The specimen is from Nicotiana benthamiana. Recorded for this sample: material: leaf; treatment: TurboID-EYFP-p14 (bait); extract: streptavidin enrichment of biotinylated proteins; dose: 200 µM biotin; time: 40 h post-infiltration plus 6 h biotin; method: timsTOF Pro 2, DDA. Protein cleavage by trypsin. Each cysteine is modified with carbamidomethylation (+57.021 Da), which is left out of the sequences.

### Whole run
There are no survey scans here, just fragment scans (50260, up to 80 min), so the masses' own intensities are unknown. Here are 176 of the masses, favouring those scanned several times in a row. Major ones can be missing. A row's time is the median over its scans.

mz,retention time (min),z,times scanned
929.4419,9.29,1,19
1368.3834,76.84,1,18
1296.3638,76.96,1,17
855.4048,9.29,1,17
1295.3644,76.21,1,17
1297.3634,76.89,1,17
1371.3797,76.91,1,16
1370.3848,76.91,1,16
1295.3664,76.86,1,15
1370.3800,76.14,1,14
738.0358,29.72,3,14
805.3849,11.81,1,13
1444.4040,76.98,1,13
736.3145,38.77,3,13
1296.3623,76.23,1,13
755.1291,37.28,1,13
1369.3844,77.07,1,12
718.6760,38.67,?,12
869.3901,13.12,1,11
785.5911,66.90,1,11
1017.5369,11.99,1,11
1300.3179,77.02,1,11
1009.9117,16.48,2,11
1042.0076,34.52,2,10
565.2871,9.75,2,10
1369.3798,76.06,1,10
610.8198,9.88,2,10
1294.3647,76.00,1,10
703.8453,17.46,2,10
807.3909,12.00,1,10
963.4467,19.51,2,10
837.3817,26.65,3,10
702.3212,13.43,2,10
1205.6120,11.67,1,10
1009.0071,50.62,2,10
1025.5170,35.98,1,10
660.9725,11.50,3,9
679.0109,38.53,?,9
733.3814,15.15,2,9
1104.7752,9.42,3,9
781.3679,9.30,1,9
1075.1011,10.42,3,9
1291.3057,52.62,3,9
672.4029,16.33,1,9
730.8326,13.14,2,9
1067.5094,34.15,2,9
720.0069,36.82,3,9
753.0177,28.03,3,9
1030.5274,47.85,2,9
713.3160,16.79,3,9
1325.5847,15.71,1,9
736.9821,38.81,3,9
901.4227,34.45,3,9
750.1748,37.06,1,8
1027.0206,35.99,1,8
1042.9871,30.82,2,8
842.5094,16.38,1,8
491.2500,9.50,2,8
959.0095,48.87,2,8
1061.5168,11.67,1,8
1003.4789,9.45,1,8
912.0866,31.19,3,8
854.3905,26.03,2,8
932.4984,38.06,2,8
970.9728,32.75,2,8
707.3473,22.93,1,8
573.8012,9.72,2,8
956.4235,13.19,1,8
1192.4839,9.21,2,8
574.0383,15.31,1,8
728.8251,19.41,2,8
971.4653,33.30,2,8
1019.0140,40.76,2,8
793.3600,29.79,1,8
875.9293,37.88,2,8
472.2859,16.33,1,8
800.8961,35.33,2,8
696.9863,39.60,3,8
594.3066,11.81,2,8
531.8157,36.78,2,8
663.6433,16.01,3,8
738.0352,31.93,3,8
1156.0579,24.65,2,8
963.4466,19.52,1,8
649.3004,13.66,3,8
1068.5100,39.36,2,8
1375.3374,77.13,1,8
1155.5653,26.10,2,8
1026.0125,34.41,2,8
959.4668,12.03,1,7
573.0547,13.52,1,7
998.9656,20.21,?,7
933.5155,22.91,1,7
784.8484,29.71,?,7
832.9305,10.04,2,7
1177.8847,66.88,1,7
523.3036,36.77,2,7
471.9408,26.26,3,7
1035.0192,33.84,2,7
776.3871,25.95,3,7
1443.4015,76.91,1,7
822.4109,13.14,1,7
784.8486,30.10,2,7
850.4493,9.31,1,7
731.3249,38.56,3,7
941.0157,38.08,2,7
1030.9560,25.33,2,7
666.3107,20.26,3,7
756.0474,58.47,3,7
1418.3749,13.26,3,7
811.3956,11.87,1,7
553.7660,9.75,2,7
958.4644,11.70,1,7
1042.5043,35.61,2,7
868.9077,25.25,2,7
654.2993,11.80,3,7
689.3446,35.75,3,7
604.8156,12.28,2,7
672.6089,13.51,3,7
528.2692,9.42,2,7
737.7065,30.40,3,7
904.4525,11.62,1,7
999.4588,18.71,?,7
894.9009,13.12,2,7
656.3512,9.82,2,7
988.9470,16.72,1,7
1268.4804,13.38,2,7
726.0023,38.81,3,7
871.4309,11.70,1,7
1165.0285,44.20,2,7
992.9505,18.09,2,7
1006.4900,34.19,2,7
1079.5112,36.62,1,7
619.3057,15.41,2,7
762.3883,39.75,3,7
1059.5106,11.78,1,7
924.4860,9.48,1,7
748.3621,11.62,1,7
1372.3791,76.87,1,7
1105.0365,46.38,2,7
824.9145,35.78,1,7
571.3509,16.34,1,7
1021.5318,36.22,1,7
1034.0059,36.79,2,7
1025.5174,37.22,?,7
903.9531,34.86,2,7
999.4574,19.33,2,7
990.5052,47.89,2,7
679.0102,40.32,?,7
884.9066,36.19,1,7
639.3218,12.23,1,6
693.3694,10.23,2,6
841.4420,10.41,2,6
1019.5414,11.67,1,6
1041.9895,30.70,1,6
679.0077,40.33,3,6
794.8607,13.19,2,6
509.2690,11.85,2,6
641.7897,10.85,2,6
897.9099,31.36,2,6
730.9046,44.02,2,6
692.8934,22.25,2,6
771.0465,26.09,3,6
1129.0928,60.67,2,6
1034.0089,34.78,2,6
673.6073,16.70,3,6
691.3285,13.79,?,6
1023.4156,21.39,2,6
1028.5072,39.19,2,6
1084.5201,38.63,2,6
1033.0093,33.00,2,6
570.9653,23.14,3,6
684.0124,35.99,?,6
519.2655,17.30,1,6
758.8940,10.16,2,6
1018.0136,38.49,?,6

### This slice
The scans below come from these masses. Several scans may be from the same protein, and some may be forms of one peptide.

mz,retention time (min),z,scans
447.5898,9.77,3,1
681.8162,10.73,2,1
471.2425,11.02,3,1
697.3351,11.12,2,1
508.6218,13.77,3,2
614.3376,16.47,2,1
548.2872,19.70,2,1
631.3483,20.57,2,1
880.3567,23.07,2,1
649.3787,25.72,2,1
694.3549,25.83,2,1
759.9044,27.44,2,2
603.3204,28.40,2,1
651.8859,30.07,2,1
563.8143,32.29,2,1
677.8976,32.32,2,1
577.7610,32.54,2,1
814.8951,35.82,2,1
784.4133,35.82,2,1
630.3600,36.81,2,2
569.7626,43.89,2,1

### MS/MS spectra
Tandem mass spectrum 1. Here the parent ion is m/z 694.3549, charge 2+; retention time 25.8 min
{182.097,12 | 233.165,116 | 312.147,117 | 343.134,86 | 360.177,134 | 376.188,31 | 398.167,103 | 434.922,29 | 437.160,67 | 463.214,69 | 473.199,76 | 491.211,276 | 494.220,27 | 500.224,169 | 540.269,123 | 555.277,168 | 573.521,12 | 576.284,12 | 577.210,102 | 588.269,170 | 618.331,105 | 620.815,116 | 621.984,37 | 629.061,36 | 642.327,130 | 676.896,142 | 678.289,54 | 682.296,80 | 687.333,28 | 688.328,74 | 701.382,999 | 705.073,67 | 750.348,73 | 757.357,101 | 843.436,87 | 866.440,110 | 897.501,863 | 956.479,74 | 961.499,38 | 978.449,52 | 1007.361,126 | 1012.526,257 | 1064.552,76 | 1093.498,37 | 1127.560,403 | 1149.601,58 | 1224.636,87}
Peaks accounted for: 233.165 is a2 | 376.188 is b3 | 473.199 is b4-H2O | 491.211 is b4 | 555.277 is y11-H2O^2+ | 588.269 is b5 | 620.815 is y12^2+ | 687.333 is b6 | 701.382 is y7 | 897.501 is y9 | 956.479 is b9 | 1012.526 is y10 | 1127.560 is y11
Plausible peptides: {"FIDDPVPATGLDK": "almost certain"}

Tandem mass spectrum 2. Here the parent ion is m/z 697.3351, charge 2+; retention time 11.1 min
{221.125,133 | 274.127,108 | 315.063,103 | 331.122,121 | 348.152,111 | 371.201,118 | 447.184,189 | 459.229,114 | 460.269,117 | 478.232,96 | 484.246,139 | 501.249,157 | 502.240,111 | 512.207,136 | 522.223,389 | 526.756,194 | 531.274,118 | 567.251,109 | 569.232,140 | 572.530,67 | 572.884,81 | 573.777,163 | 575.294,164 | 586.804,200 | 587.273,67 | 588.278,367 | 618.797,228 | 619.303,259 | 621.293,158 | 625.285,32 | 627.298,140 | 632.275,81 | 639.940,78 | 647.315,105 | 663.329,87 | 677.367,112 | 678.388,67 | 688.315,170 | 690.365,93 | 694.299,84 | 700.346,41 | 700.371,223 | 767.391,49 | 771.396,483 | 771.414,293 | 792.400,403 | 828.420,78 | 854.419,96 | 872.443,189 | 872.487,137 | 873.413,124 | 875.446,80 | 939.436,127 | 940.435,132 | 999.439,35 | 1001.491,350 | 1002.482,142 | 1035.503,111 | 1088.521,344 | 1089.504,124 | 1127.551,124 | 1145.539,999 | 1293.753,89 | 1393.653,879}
Peaks accounted for: 221.125 is a2 | 371.201 is y3 | 501.249 is y9^2+ | 522.223 is b5 | 587.273 is y5 | 688.315 is p-H2O^2+ | 694.299 is b7 | 700.371 is y6 | 771.396 is y7 | 872.443 is y8 | 1001.491 is y9 | 1088.521 is y10 | 1127.551 is y11-H2O | 1145.539 is y11 | 1393.653 is p
Plausible peptides: {"TFGSETALESHSK": "almost certain"}

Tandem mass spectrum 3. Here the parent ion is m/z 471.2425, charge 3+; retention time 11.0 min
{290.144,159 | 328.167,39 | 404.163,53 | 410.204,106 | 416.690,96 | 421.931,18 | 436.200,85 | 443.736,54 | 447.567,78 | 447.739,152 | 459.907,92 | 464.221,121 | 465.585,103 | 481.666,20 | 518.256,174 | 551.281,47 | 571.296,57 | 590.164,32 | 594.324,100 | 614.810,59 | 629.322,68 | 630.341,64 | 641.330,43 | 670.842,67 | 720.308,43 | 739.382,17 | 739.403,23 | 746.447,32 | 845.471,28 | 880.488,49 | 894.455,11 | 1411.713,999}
Peaks accounted for: 290.144 is y2 | 328.167 is y5^2+ | 436.200 is y7^2+ | 447.567 is y11^3+ | 447.739 is b8^2+ | 518.256 is y4 | 670.842 is y11^2+ | 739.403 is b7-H2O | 894.455 is b8 | 1411.713 is p
Plausible peptides: {"ALDKLTDHVEDR": "highly likely"}

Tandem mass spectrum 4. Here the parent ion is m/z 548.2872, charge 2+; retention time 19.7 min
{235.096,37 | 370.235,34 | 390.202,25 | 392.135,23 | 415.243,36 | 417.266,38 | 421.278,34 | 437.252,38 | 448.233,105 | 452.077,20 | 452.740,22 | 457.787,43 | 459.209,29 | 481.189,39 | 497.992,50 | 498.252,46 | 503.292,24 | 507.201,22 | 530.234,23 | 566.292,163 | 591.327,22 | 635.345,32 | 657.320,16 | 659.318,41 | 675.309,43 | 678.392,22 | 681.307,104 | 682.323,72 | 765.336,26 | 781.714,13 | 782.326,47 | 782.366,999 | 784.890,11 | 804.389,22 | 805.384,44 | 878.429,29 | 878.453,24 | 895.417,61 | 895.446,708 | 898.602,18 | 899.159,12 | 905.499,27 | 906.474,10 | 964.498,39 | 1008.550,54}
Peaks accounted for: 437.252 is y3 | 448.233 is y7^2+ | 459.209 is internal ITDE | 566.292 is y4 | 659.318 is b6 | 681.307 is y5 | 765.336 is y6-NH3 | 782.366 is y6 | 804.389 is b7-H2O | 878.429 is y7-NH3 | 895.446 is y7 | 1008.550 is y8
Plausible peptides: {"SIITDEYVR": "almost certain"}

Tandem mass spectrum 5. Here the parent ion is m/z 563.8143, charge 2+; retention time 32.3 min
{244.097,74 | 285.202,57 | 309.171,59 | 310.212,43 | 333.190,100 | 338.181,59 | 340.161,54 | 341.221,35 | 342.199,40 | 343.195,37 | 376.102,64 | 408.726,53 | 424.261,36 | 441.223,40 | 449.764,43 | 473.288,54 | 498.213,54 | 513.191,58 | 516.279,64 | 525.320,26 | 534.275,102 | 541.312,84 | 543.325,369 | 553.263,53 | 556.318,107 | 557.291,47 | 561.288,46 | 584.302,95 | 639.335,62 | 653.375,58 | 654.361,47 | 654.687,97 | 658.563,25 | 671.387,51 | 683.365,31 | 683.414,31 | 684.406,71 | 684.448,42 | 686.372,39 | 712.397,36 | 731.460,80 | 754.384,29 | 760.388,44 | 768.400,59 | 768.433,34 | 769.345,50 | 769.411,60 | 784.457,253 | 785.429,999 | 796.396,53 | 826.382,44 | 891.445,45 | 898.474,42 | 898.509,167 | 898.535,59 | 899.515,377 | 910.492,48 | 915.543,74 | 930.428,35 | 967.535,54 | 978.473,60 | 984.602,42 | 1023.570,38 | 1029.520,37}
Peaks accounted for: 333.190 is y2 | 340.161 is internal NQP | 342.199 is b3 | 449.764 is y7^2+ | 525.320 is y4-H2O | 543.325 is y4 | 584.302 is b5 | 654.361 is y5-NH3 | 671.387 is y5 | 768.400 is y6-NH3 | 785.429 is y6 | 898.509 is y7
Plausible peptides: {"DLINQPIWK": "almost certain"}

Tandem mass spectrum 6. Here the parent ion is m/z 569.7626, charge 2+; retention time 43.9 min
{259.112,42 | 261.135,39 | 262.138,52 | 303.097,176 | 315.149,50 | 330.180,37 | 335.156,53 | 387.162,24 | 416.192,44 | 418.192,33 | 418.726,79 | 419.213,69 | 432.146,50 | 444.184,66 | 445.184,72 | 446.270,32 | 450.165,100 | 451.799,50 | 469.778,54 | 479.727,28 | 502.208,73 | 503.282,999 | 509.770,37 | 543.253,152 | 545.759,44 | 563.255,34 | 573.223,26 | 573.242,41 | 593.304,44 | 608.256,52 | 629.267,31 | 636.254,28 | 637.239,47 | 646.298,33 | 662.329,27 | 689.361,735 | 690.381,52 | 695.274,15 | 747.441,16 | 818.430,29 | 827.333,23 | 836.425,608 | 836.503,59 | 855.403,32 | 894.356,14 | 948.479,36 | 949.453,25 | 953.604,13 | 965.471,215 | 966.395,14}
Peaks accounted for: 303.097 is b2 | 418.726 is y7^2+ | 444.184 is internal WGAE | 450.165 is b3 | 503.282 is y5 | 608.256 is a4 | 636.254 is b4 | 689.361 is y6 | 818.430 is y7-H2O | 836.425 is y7 | 965.471 is y8
Plausible peptides: {"(ac)-MEFWGAEVK": "almost certain"}

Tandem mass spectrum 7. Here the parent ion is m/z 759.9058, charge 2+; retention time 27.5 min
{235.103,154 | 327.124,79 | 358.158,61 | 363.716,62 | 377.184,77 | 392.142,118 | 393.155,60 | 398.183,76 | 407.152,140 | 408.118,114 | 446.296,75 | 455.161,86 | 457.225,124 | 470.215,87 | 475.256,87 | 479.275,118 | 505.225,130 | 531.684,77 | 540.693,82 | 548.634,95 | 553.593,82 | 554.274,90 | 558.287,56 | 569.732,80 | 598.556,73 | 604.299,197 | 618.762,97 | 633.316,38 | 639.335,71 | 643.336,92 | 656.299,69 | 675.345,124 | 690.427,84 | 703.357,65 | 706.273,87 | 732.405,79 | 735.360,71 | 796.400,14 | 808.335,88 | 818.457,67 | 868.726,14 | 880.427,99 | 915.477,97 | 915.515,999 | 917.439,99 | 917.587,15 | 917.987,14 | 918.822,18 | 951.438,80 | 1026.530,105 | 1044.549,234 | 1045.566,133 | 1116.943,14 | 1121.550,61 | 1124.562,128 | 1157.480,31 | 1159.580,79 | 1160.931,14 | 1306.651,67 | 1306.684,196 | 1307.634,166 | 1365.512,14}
Peaks accounted for: 392.142 is internal FDE | 446.296 is y4 | 475.256 is b4 | 604.299 is b5 | 703.357 is y13^2+ | 818.457 is y8 | 915.515 is y9 | 917.439 is b8 | 1026.530 is y10-H2O | 1044.549 is y10 | 1159.580 is y11 | 1306.651 is y12
Plausible peptides: {"IVFDEPESGVTVVK": "almost certain"}

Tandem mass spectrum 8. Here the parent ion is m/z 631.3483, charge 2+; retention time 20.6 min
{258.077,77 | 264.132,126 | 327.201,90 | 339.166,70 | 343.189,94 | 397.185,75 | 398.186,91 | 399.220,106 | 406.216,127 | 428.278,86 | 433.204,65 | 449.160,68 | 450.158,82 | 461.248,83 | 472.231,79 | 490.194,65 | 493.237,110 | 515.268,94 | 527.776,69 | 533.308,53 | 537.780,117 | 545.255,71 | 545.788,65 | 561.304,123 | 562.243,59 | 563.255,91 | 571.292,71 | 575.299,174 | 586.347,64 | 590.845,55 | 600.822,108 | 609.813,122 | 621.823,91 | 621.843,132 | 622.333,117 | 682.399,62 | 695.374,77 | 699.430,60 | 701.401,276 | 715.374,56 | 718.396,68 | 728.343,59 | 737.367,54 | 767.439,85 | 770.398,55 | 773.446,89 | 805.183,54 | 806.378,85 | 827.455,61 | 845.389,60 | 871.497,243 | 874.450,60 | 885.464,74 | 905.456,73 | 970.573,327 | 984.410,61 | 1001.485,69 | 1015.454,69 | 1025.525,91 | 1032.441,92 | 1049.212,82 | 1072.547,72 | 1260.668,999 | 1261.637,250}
Peaks accounted for: 264.132 is a2 | 533.308 is a5 | 561.304 is b5 | 622.333 is p-H2O^2+ | 701.401 is y6 | 871.497 is y8 | 970.573 is y9
Plausible peptides: {"YQVVAGVIEQR": "highly likely"}

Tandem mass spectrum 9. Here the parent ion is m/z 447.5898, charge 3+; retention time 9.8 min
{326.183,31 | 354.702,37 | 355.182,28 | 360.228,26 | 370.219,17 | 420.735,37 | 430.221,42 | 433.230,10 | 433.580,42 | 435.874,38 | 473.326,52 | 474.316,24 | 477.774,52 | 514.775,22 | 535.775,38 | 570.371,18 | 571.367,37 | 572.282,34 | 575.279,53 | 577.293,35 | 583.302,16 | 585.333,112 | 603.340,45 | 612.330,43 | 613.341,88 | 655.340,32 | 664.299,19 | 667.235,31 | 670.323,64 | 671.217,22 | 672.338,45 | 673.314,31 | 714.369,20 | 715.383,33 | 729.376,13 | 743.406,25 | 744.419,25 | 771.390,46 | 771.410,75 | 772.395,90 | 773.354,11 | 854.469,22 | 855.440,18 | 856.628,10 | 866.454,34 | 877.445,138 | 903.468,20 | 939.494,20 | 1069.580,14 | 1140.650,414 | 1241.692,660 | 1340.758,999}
Peaks accounted for: 473.326 is y4 | 570.371 is y5 | 585.333 is b5 | 714.369 is b6 | 743.406 is a7 | 771.390 is b7 | 1140.650 is y10 | 1241.692 is y11 | 1340.758 is p
Plausible peptides: {"VTIRDEGPIGKR": "highly likely"}

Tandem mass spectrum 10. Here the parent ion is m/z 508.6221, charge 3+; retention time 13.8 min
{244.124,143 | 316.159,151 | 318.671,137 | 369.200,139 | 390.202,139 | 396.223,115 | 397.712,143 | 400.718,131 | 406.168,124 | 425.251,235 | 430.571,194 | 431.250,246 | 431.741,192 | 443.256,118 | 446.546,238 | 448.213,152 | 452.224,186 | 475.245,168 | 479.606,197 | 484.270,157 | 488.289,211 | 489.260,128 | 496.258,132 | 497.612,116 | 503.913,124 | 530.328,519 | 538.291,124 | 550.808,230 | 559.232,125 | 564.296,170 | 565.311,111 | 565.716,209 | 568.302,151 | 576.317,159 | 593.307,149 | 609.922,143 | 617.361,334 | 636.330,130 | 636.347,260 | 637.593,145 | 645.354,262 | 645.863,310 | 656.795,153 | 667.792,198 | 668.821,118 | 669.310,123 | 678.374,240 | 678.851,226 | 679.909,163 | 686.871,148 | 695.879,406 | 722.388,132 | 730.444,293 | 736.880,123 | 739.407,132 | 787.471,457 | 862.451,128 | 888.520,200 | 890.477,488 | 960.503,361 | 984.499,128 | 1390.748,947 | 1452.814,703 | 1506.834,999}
Peaks accounted for: 318.671 is b6^2+ | 369.200 is b7^2+ | 397.712 is b8^2+ | 425.251 is b4 | 489.260 is b10-NH3^2+ | 530.328 is y5 | 538.291 is b11-H2O^2+ | 565.311 is internal PKQPN | 617.361 is y6 | 636.347 is b6 | 678.374 is y13^2+ | 730.444 is y7 | 787.471 is y8 | 888.520 is y9 | 890.477 is b9-NH3 | 1452.814 is y14
Plausible peptides: {"APKQPNTGLSVGLNK": "almost certain"}

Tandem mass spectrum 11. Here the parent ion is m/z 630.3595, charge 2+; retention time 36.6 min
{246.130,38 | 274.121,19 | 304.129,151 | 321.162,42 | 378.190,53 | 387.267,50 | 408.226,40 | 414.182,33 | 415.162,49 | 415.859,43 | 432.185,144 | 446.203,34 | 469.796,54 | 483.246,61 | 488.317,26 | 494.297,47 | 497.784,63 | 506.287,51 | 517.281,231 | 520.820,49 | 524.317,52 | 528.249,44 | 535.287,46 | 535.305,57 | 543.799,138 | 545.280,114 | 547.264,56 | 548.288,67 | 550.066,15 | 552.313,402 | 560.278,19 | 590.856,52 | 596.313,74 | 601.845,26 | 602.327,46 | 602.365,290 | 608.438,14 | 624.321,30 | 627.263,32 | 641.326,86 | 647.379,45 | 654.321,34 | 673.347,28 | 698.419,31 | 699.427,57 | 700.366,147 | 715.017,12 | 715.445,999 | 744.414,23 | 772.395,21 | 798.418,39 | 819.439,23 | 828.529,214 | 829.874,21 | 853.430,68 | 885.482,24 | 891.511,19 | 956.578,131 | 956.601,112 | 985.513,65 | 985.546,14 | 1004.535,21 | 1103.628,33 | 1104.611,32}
Peaks accounted for: 304.129 is b3 | 387.267 is y3 | 414.182 is b4-H2O | 415.162 is b4-NH3 | 432.185 is b4 | 469.796 is y8-H2O^2+ | 488.317 is y4 | 517.281 is a5 | 528.249 is b5-NH3 | 543.799 is y9-NH3^2+ | 545.280 is b5 | 552.313 is y9^2+ | 601.845 is y10^2+ | 602.365 is y5 | 641.326 is b6-NH3 | 698.419 is y6-NH3 | 715.445 is y6 | 772.395 is b7 | 828.529 is y7 | 956.578 is y8 | 1103.628 is y9
Plausible peptides: {"GVM(ox)QILNTVIR": "almost certain"}

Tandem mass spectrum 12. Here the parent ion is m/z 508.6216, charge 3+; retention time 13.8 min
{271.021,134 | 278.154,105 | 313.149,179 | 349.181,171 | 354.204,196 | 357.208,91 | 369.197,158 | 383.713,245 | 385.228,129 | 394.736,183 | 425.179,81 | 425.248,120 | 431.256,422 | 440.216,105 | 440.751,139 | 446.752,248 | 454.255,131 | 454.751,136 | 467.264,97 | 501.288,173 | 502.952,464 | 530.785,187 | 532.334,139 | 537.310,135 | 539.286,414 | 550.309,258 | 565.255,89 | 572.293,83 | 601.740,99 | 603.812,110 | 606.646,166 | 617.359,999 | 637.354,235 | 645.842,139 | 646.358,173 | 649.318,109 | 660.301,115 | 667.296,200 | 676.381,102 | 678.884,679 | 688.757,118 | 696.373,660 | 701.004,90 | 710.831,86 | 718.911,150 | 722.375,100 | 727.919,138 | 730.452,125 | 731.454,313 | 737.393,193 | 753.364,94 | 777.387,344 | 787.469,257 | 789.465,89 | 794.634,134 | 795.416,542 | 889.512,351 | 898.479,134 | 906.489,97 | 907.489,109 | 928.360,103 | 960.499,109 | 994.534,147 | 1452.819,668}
The same precursor as scan 10 and at about the same time. Recurring here: that scan's b4, b7^2+, y6, y7, y8 and y14.
Peaks accounted for: 313.149 is internal PNT | 357.208 is y3-NH3 | 369.197 is b7^2+ | 385.228 is y8-H2O^2+ | 425.248 is b4 | 431.256 is y4 | 454.255 is b9^2+ | 502.952 is p-NH3^3+ | 550.309 is y11^2+ | 617.359 is y6 | 730.452 is y7 | 737.393 is b7 | 777.387 is b8-NH3 | 787.469 is y8 | 907.489 is b9 | 994.534 is b10 | 1452.819 is y14
Plausible peptides: {"APKQPNTGLSVGLNK": "almost certain"}

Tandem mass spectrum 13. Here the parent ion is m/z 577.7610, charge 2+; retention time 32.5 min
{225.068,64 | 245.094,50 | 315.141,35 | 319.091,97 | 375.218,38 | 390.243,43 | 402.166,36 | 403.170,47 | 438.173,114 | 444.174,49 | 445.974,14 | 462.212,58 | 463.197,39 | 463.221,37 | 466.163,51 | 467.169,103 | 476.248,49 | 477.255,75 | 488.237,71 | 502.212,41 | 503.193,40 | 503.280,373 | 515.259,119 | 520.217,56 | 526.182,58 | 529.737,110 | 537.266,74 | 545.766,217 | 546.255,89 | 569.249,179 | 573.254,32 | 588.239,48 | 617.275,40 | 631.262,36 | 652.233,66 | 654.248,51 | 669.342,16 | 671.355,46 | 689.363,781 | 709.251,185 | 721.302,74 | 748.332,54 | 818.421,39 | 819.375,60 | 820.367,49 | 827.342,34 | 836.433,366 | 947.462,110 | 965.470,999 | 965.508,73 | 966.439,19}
Relative to scan 6, the neutral mass is about 16.00 Da heavier. Shared peaks include scan 6's y5, y6, y7 and y8. Shifted by that mass: that scan's b2 to 319.091, b3 to 466.163.
Peaks accounted for: 315.141 is internal WGA | 319.091 is b2 | 375.218 is y3 | 402.166 is b3-CH4SO | 438.173 is a3 | 462.212 is internal FWGA | 463.197 is internal EFW | 466.163 is b3 | 503.280 is y5 | 520.217 is internal EFWG | 569.249 is p-NH3^2+ | 588.239 is b4-CH4SO | 652.233 is b4 | 671.355 is y6-H2O | 689.363 is y6 | 709.251 is b5 | 818.421 is y7-H2O | 836.433 is y7 | 947.462 is y8-H2O | 965.470 is y8
Plausible peptides: {"(ac)-M(ox)EFWGAEVK": "almost certain"}

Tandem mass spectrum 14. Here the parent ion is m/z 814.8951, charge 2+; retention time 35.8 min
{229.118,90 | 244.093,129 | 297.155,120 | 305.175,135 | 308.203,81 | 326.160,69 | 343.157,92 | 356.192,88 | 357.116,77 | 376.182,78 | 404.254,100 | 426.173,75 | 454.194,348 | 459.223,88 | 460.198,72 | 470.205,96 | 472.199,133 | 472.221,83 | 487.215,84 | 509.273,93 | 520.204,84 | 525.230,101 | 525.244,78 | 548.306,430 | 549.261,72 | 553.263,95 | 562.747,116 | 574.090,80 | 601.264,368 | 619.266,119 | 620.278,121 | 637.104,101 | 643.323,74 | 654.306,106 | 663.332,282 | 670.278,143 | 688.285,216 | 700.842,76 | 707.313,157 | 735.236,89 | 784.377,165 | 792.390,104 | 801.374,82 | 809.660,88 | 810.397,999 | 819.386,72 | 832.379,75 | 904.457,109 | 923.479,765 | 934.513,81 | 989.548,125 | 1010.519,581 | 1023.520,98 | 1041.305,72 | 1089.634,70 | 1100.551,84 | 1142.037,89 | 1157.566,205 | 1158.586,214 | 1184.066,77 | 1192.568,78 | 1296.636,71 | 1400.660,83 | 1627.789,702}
Peaks accounted for: 229.118 is b2 | 244.093 is internal GGE | 343.157 is b4 | 404.254 is y4 | 454.194 is b5-H2O | 472.199 is b5 | 548.306 is y6 | 601.264 is b6-H2O | 619.266 is b6 | 663.332 is y7 | 688.285 is b7-H2O | 700.842 is y14^2+ | 792.390 is y8-H2O | 801.374 is b8-H2O | 810.397 is y8 | 819.386 is b8 | 923.479 is y9 | 1010.519 is y10 | 1157.566 is y11 | 1400.660 is y14
Plausible peptides: {"EVGGEFSIFDGSVTGK": "almost certain"}

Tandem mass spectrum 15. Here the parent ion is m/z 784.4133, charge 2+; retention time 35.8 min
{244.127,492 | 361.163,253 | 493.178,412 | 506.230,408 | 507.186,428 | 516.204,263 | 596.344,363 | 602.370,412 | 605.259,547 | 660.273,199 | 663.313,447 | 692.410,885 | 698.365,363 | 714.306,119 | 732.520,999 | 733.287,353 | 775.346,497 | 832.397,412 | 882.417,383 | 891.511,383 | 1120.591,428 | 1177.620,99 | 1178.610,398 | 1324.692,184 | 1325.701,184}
Peaks accounted for: 244.127 is b3 | 660.273 is b7-H2O | 692.410 is y6 | 698.365 is y13^2+ | 1120.591 is y10 | 1177.620 is y11 | 1324.692 is y12 | 1325.701 is y12 isotope
Plausible peptides: {"TAAFGDDVVIVAAYR": "highly likely"}

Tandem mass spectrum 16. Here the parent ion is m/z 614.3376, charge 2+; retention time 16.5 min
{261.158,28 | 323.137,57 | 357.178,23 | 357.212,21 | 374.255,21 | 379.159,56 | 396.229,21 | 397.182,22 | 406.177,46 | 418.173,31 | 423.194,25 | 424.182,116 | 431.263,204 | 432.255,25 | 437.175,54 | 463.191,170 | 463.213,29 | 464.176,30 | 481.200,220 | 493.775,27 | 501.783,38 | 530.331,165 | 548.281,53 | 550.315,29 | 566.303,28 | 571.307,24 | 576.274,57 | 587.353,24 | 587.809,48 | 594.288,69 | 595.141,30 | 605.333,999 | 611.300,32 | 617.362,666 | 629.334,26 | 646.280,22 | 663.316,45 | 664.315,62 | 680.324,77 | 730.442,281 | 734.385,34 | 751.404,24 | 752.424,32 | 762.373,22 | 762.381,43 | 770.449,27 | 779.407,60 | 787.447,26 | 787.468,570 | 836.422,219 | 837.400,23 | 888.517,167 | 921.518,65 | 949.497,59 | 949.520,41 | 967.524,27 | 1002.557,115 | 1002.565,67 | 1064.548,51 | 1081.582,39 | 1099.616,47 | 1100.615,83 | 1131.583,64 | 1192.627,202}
Compared with scan 12, this peptide measures about 296.18 Da lighter. Shared peaks include scan 12's y4, y6, y7, y8 and y11^2+.
Peaks accounted for: 261.158 is y2 | 323.137 is b3-NH3 | 357.212 is y3-NH3 | 423.194 is b4-H2O | 424.182 is b4-NH3 | 431.263 is y4 | 481.200 is b5-NH3 | 501.783 is y10^2+ | 530.331 is y5 | 550.315 is y11^2+ | 594.288 is b6-NH3 | 605.333 is p-H2O^2+ | 617.362 is y6 | 730.442 is y7 | 770.449 is y8-NH3 | 779.407 is b8-H2O | 787.468 is y8 | 836.422 is b9-H2O | 888.517 is y9 | 949.520 is b10-H2O | 967.524 is b10 | 1002.557 is y10 | 1064.548 is b11-NH3 | 1099.616 is y11
Plausible peptides: {"QPNTGLSVGLNK": "almost certain"}

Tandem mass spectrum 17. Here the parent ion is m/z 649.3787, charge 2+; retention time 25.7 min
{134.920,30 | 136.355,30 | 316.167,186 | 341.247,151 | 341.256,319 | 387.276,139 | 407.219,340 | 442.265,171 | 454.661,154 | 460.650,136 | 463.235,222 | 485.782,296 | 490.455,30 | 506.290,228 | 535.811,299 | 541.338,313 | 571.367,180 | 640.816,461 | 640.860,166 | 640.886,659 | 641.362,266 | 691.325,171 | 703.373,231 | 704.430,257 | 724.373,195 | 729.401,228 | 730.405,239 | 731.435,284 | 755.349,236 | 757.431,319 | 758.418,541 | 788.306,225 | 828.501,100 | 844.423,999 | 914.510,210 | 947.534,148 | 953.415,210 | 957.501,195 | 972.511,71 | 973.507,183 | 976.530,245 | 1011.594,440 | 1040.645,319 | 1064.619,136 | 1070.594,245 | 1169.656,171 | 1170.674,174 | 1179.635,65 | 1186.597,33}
Peaks accounted for: 341.256 is b3 | 541.338 is y5 | 640.860 is p-NH3^2+ | 729.401 is y7 | 757.431 is b7 | 844.423 is y8 | 957.501 is y9 | 1064.619 is b10 | 1070.594 is y10 | 1169.656 is y11
Plausible peptides: {"KVLLDMGPPISK": "almost certain"}

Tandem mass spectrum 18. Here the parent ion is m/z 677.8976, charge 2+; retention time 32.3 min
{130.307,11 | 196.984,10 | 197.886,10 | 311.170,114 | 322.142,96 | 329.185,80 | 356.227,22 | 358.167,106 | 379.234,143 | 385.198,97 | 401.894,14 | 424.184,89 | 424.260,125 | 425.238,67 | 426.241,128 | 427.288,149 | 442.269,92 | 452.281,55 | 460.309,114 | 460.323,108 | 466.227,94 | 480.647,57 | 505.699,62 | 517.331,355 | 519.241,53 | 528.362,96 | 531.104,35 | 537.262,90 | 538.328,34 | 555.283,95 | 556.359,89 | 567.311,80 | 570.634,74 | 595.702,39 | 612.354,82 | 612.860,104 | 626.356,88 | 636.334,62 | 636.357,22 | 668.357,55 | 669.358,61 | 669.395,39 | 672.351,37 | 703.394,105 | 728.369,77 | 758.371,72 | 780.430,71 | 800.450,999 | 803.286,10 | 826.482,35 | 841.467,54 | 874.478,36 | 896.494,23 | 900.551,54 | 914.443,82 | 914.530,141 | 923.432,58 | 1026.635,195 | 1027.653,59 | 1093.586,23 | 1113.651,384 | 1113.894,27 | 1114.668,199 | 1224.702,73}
Peaks accounted for: 311.170 is b3-H2O | 329.185 is b3 | 424.260 is b4-H2O | 425.238 is b4-NH3 | 442.269 is b4 | 460.309 is y4 | 517.331 is y5 | 538.328 is b5-NH3 | 612.354 is y12-H2O^2+ | 612.860 is y12-H2O^2+ isotope | 669.395 is p-NH3^2+ | 703.394 is y7 | 800.450 is y8 | 896.494 is y9-NH3 | 1026.635 is y10 | 1113.651 is y11 | 1224.702 is y12-NH3
Plausible peptides: {"LQSILPADGITVK": "almost certain"}

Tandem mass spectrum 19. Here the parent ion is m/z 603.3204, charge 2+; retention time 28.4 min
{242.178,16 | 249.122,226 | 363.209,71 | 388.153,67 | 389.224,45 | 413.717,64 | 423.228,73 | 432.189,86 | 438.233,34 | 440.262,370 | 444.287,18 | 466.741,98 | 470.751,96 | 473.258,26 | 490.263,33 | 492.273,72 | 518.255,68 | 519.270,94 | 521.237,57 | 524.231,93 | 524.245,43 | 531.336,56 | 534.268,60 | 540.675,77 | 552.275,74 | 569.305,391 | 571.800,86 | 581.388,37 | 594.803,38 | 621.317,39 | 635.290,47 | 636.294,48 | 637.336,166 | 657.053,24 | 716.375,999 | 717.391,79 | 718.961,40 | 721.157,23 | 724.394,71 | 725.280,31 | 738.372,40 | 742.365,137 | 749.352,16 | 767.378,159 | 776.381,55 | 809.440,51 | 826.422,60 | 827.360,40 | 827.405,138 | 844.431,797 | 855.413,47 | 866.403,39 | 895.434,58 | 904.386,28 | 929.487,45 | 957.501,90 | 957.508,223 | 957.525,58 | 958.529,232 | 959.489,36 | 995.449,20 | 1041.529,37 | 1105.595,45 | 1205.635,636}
Peaks accounted for: 249.122 is b2 | 413.717 is y7-H2O^2+ | 423.228 is y4-NH3 | 440.262 is y4 | 470.751 is y8-NH3^2+ | 490.263 is b4 | 552.275 is y5-NH3 | 569.305 is y5 | 594.803 is p-NH3^2+ | 637.336 is b5 | 716.375 is y6 | 749.352 is b6-NH3 | 826.422 is y7-H2O | 827.405 is y7-NH3 | 844.431 is y7 | 957.508 is y8 | 1205.635 is p
Plausible peptides: {"TFIQFEPAPR": "almost certain"}

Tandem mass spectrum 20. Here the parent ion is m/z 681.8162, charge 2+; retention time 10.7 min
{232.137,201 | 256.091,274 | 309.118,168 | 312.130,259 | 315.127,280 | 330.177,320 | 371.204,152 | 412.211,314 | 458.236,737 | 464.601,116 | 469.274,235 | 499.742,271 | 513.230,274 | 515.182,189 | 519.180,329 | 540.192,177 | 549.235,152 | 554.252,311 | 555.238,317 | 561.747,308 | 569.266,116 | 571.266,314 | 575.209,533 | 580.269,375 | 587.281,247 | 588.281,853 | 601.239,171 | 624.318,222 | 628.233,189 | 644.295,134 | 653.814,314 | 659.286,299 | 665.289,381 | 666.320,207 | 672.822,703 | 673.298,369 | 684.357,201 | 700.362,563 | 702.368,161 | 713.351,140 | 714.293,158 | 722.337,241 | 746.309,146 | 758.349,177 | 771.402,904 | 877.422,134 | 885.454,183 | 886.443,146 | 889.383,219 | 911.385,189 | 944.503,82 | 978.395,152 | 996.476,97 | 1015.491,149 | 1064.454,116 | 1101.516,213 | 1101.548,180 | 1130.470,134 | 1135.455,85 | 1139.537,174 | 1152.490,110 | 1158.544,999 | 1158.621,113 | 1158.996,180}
Peaks accounted for: 312.130 is internal SHS | 371.204 is y3 | 458.236 is y4 | 569.266 is y5-H2O | 571.266 is y11-NH3^2+ | 575.209 is b6-NH3 | 587.281 is y5 | 644.295 is y12-H2O^2+ | 672.822 is p-H2O^2+ | 673.298 is p-NH3^2+ | 700.362 is y6 | 758.349 is b8-H2O | 771.402 is y7 | 885.454 is y8 | 996.476 is y9-H2O | 1101.516 is y10 | 1158.544 is y11
Plausible peptides: {"GFGSENALESHSK": "almost certain"}

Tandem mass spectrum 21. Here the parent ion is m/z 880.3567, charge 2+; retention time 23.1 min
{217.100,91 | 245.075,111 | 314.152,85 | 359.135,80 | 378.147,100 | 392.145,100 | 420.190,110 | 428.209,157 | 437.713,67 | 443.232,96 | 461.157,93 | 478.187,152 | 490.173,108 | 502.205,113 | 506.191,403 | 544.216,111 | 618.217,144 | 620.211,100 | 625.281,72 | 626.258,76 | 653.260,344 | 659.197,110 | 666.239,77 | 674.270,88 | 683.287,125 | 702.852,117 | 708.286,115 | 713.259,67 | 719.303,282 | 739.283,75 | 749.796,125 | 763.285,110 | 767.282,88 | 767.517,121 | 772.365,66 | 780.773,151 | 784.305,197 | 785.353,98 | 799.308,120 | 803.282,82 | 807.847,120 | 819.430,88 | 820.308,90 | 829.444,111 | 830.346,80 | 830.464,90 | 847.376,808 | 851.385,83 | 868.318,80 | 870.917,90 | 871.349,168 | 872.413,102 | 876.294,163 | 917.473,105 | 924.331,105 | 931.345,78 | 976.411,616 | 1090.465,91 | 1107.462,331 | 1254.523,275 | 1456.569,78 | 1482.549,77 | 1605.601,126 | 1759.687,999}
Peaks accounted for: 359.135 is b3-H2O | 392.145 is internal DEF | 506.191 is b4 | 653.260 is b5 | 683.287 is y10-H2O^2+ | 719.303 is y5 | 749.796 is y11^2+ | 767.282 is b6-NH3 | 784.305 is b6 | 830.346 is y6-NH3 | 847.376 is y6 | 871.349 is p-H2O^2+ | 976.411 is y7 | 1107.462 is y8 | 1254.523 is y9
Plausible peptides: {"FNDEFMEQYEDHR": "almost certain"}

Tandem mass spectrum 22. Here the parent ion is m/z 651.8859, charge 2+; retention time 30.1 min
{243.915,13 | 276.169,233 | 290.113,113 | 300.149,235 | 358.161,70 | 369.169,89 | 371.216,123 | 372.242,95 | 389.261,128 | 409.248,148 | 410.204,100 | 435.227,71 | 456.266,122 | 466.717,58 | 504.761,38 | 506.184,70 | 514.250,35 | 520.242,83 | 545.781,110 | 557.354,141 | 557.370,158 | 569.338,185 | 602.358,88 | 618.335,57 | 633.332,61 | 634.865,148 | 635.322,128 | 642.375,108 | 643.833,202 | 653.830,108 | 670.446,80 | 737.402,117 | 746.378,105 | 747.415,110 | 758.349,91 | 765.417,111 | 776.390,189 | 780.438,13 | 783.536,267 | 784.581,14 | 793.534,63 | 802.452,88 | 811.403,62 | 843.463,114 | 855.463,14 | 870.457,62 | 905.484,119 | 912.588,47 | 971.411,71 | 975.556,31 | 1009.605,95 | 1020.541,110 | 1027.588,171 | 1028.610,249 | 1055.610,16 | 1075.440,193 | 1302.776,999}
Peaks accounted for: 276.169 is b2 | 358.161 is internal DEI | 520.242 is b4 | 557.370 is y5 | 569.338 is y10-H2O^2+ | 633.332 is b5 | 670.446 is y6 | 783.536 is y7 | 843.463 is b7 | 912.588 is y8 | 1009.605 is y9-H2O | 1027.588 is y9 | 1055.610 is b9 | 1302.776 is p
Plausible peptides: {"FKDEIIPVLTK": "almost certain"}

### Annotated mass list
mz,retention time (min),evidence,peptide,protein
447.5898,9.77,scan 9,VTIRDEGPIGKR,Activator of 90 kDa heat shock protein ATPase homolog (A0A1U7VXG2)
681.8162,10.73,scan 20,GFGSENALESHSK,Histone deacetylase HDT1-like (A0A1U7VH13)
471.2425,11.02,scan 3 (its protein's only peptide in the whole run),ALDKLTDHVEDR,Huntingtin-interacting protein K (A0A1U7XPN3) (rests on one peptide)
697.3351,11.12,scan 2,TFGSETALESHSK,a variant or close relative of Histone deacetylase HDT1-like (A0A1U7VH13)
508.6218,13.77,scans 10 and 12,APKQPNTGLSVGLNK,60S ribosomal protein L36 (A0A1U7W0G4)
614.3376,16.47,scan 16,QPNTGLSVGLNK,60S ribosomal protein L36 (A0A1U7W0G4)
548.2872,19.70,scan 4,SIITDEYVR,3'-N-debenzoyl-2'-deoxytaxol N-benzoyltransferase-like (A0A1U7XP11)
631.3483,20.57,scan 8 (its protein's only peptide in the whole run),YQVVAGVIEQR,Uncharacterized protein LOC104235294 (A0A1U7X8Z1) (rests on one peptide)
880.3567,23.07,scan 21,FNDEFMEQYEDHR,Glutamate--glyoxylate aminotransferase 2 (A0A1U7VJI5)
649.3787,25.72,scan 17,KVLLDMGPPISK,Glutamate--glyoxylate aminotransferase 2 (A0A1U7VJI5)
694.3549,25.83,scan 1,FIDDPVPATGLDK,a variant or close relative of psbS1
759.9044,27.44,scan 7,IVFDEPESGVTVVK,Activator of 90 kDa heat shock protein ATPase homolog (A0A1U7VXG2)
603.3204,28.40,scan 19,TFIQFEPAPR,Serine/threonine-protein phosphatase PP2A catalytic subunit (Q9XGH7)
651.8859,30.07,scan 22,FKDEIIPVLTK,acetyl-CoA C-acyltransferase (A0A1U7YAL7)
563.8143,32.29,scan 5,DLINQPIWK,3'-N-debenzoyl-2'-deoxytaxol N-benzoyltransferase-like (A0A1U7XP11)
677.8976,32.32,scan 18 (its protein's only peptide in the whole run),LQSILPADGITVK,Uncharacterized protein LOC104218264 (A0A1U7VX96) (rests on one peptide)
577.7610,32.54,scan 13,(ac)-M(ox)EFWGAEVK,Histone deacetylase HDT1-like (A0A1U7VH13)
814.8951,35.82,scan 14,EVGGEFSIFDGSVTGK,Activator of 90 kDa heat shock protein ATPase homolog (A0A1U7VXG2)
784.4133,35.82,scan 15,TAAFGDDVVIVAAYR,acetyl-CoA C-acyltransferase (A0A1U7YAL7)
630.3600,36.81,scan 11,GVM(ox)QILNTVIR,Glutamate--glyoxylate aminotransferase 2 (A0A1U7VJI5)
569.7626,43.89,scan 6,(ac)-MEFWGAEVK,Histone deacetylase HDT1-like (A0A1U7VH13)

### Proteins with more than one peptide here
- Scans 2, 6, 13 and 20: 3 peptides of Histone deacetylase HDT1-like (LOC104215953, A0A1U7VH13, Nicotiana sylvestris) or of its close relatives.
- Scans 4 and 5: 2 peptides of 3'-N-debenzoyl-2'-deoxytaxol N-benzoyltransferase-like (LOC104238638, A0A1U7XP11, Nicotiana sylvestris). These scans cover residues 316-324 and 334-342 of its 442 residues.
- Scans 7, 9 and 14: 3 peptides of Activator of 90 kDa heat shock protein ATPase homolog (LOC104221664, A0A1U7VXG2, Nicotiana sylvestris). These scans cover residues 128-139, 251-266 and 295-308 of its 349 residues.
- Scans 10, 12 and 16: 2 peptides of 60S ribosomal protein L36 (LOC104218879, A0A1U7W0G4, Nicotiana sylvestris). These scans cover residues 2-16 of its 110 residues.
- Scans 11, 17 and 21: 3 peptides of Glutamate--glyoxylate aminotransferase 2 (LOC104216677, A0A1U7VJI5, Nicotiana sylvestris). These scans cover residues 142-152, 268-279 and 464-476 of its 481 residues.
- Scans 15 and 22: 2 peptides of acetyl-CoA C-acyltransferase (LOC104242888, A0A1U7YAL7, Nicotiana sylvestris). These scans cover residues 69-83 and 258-268 of its 486 residues.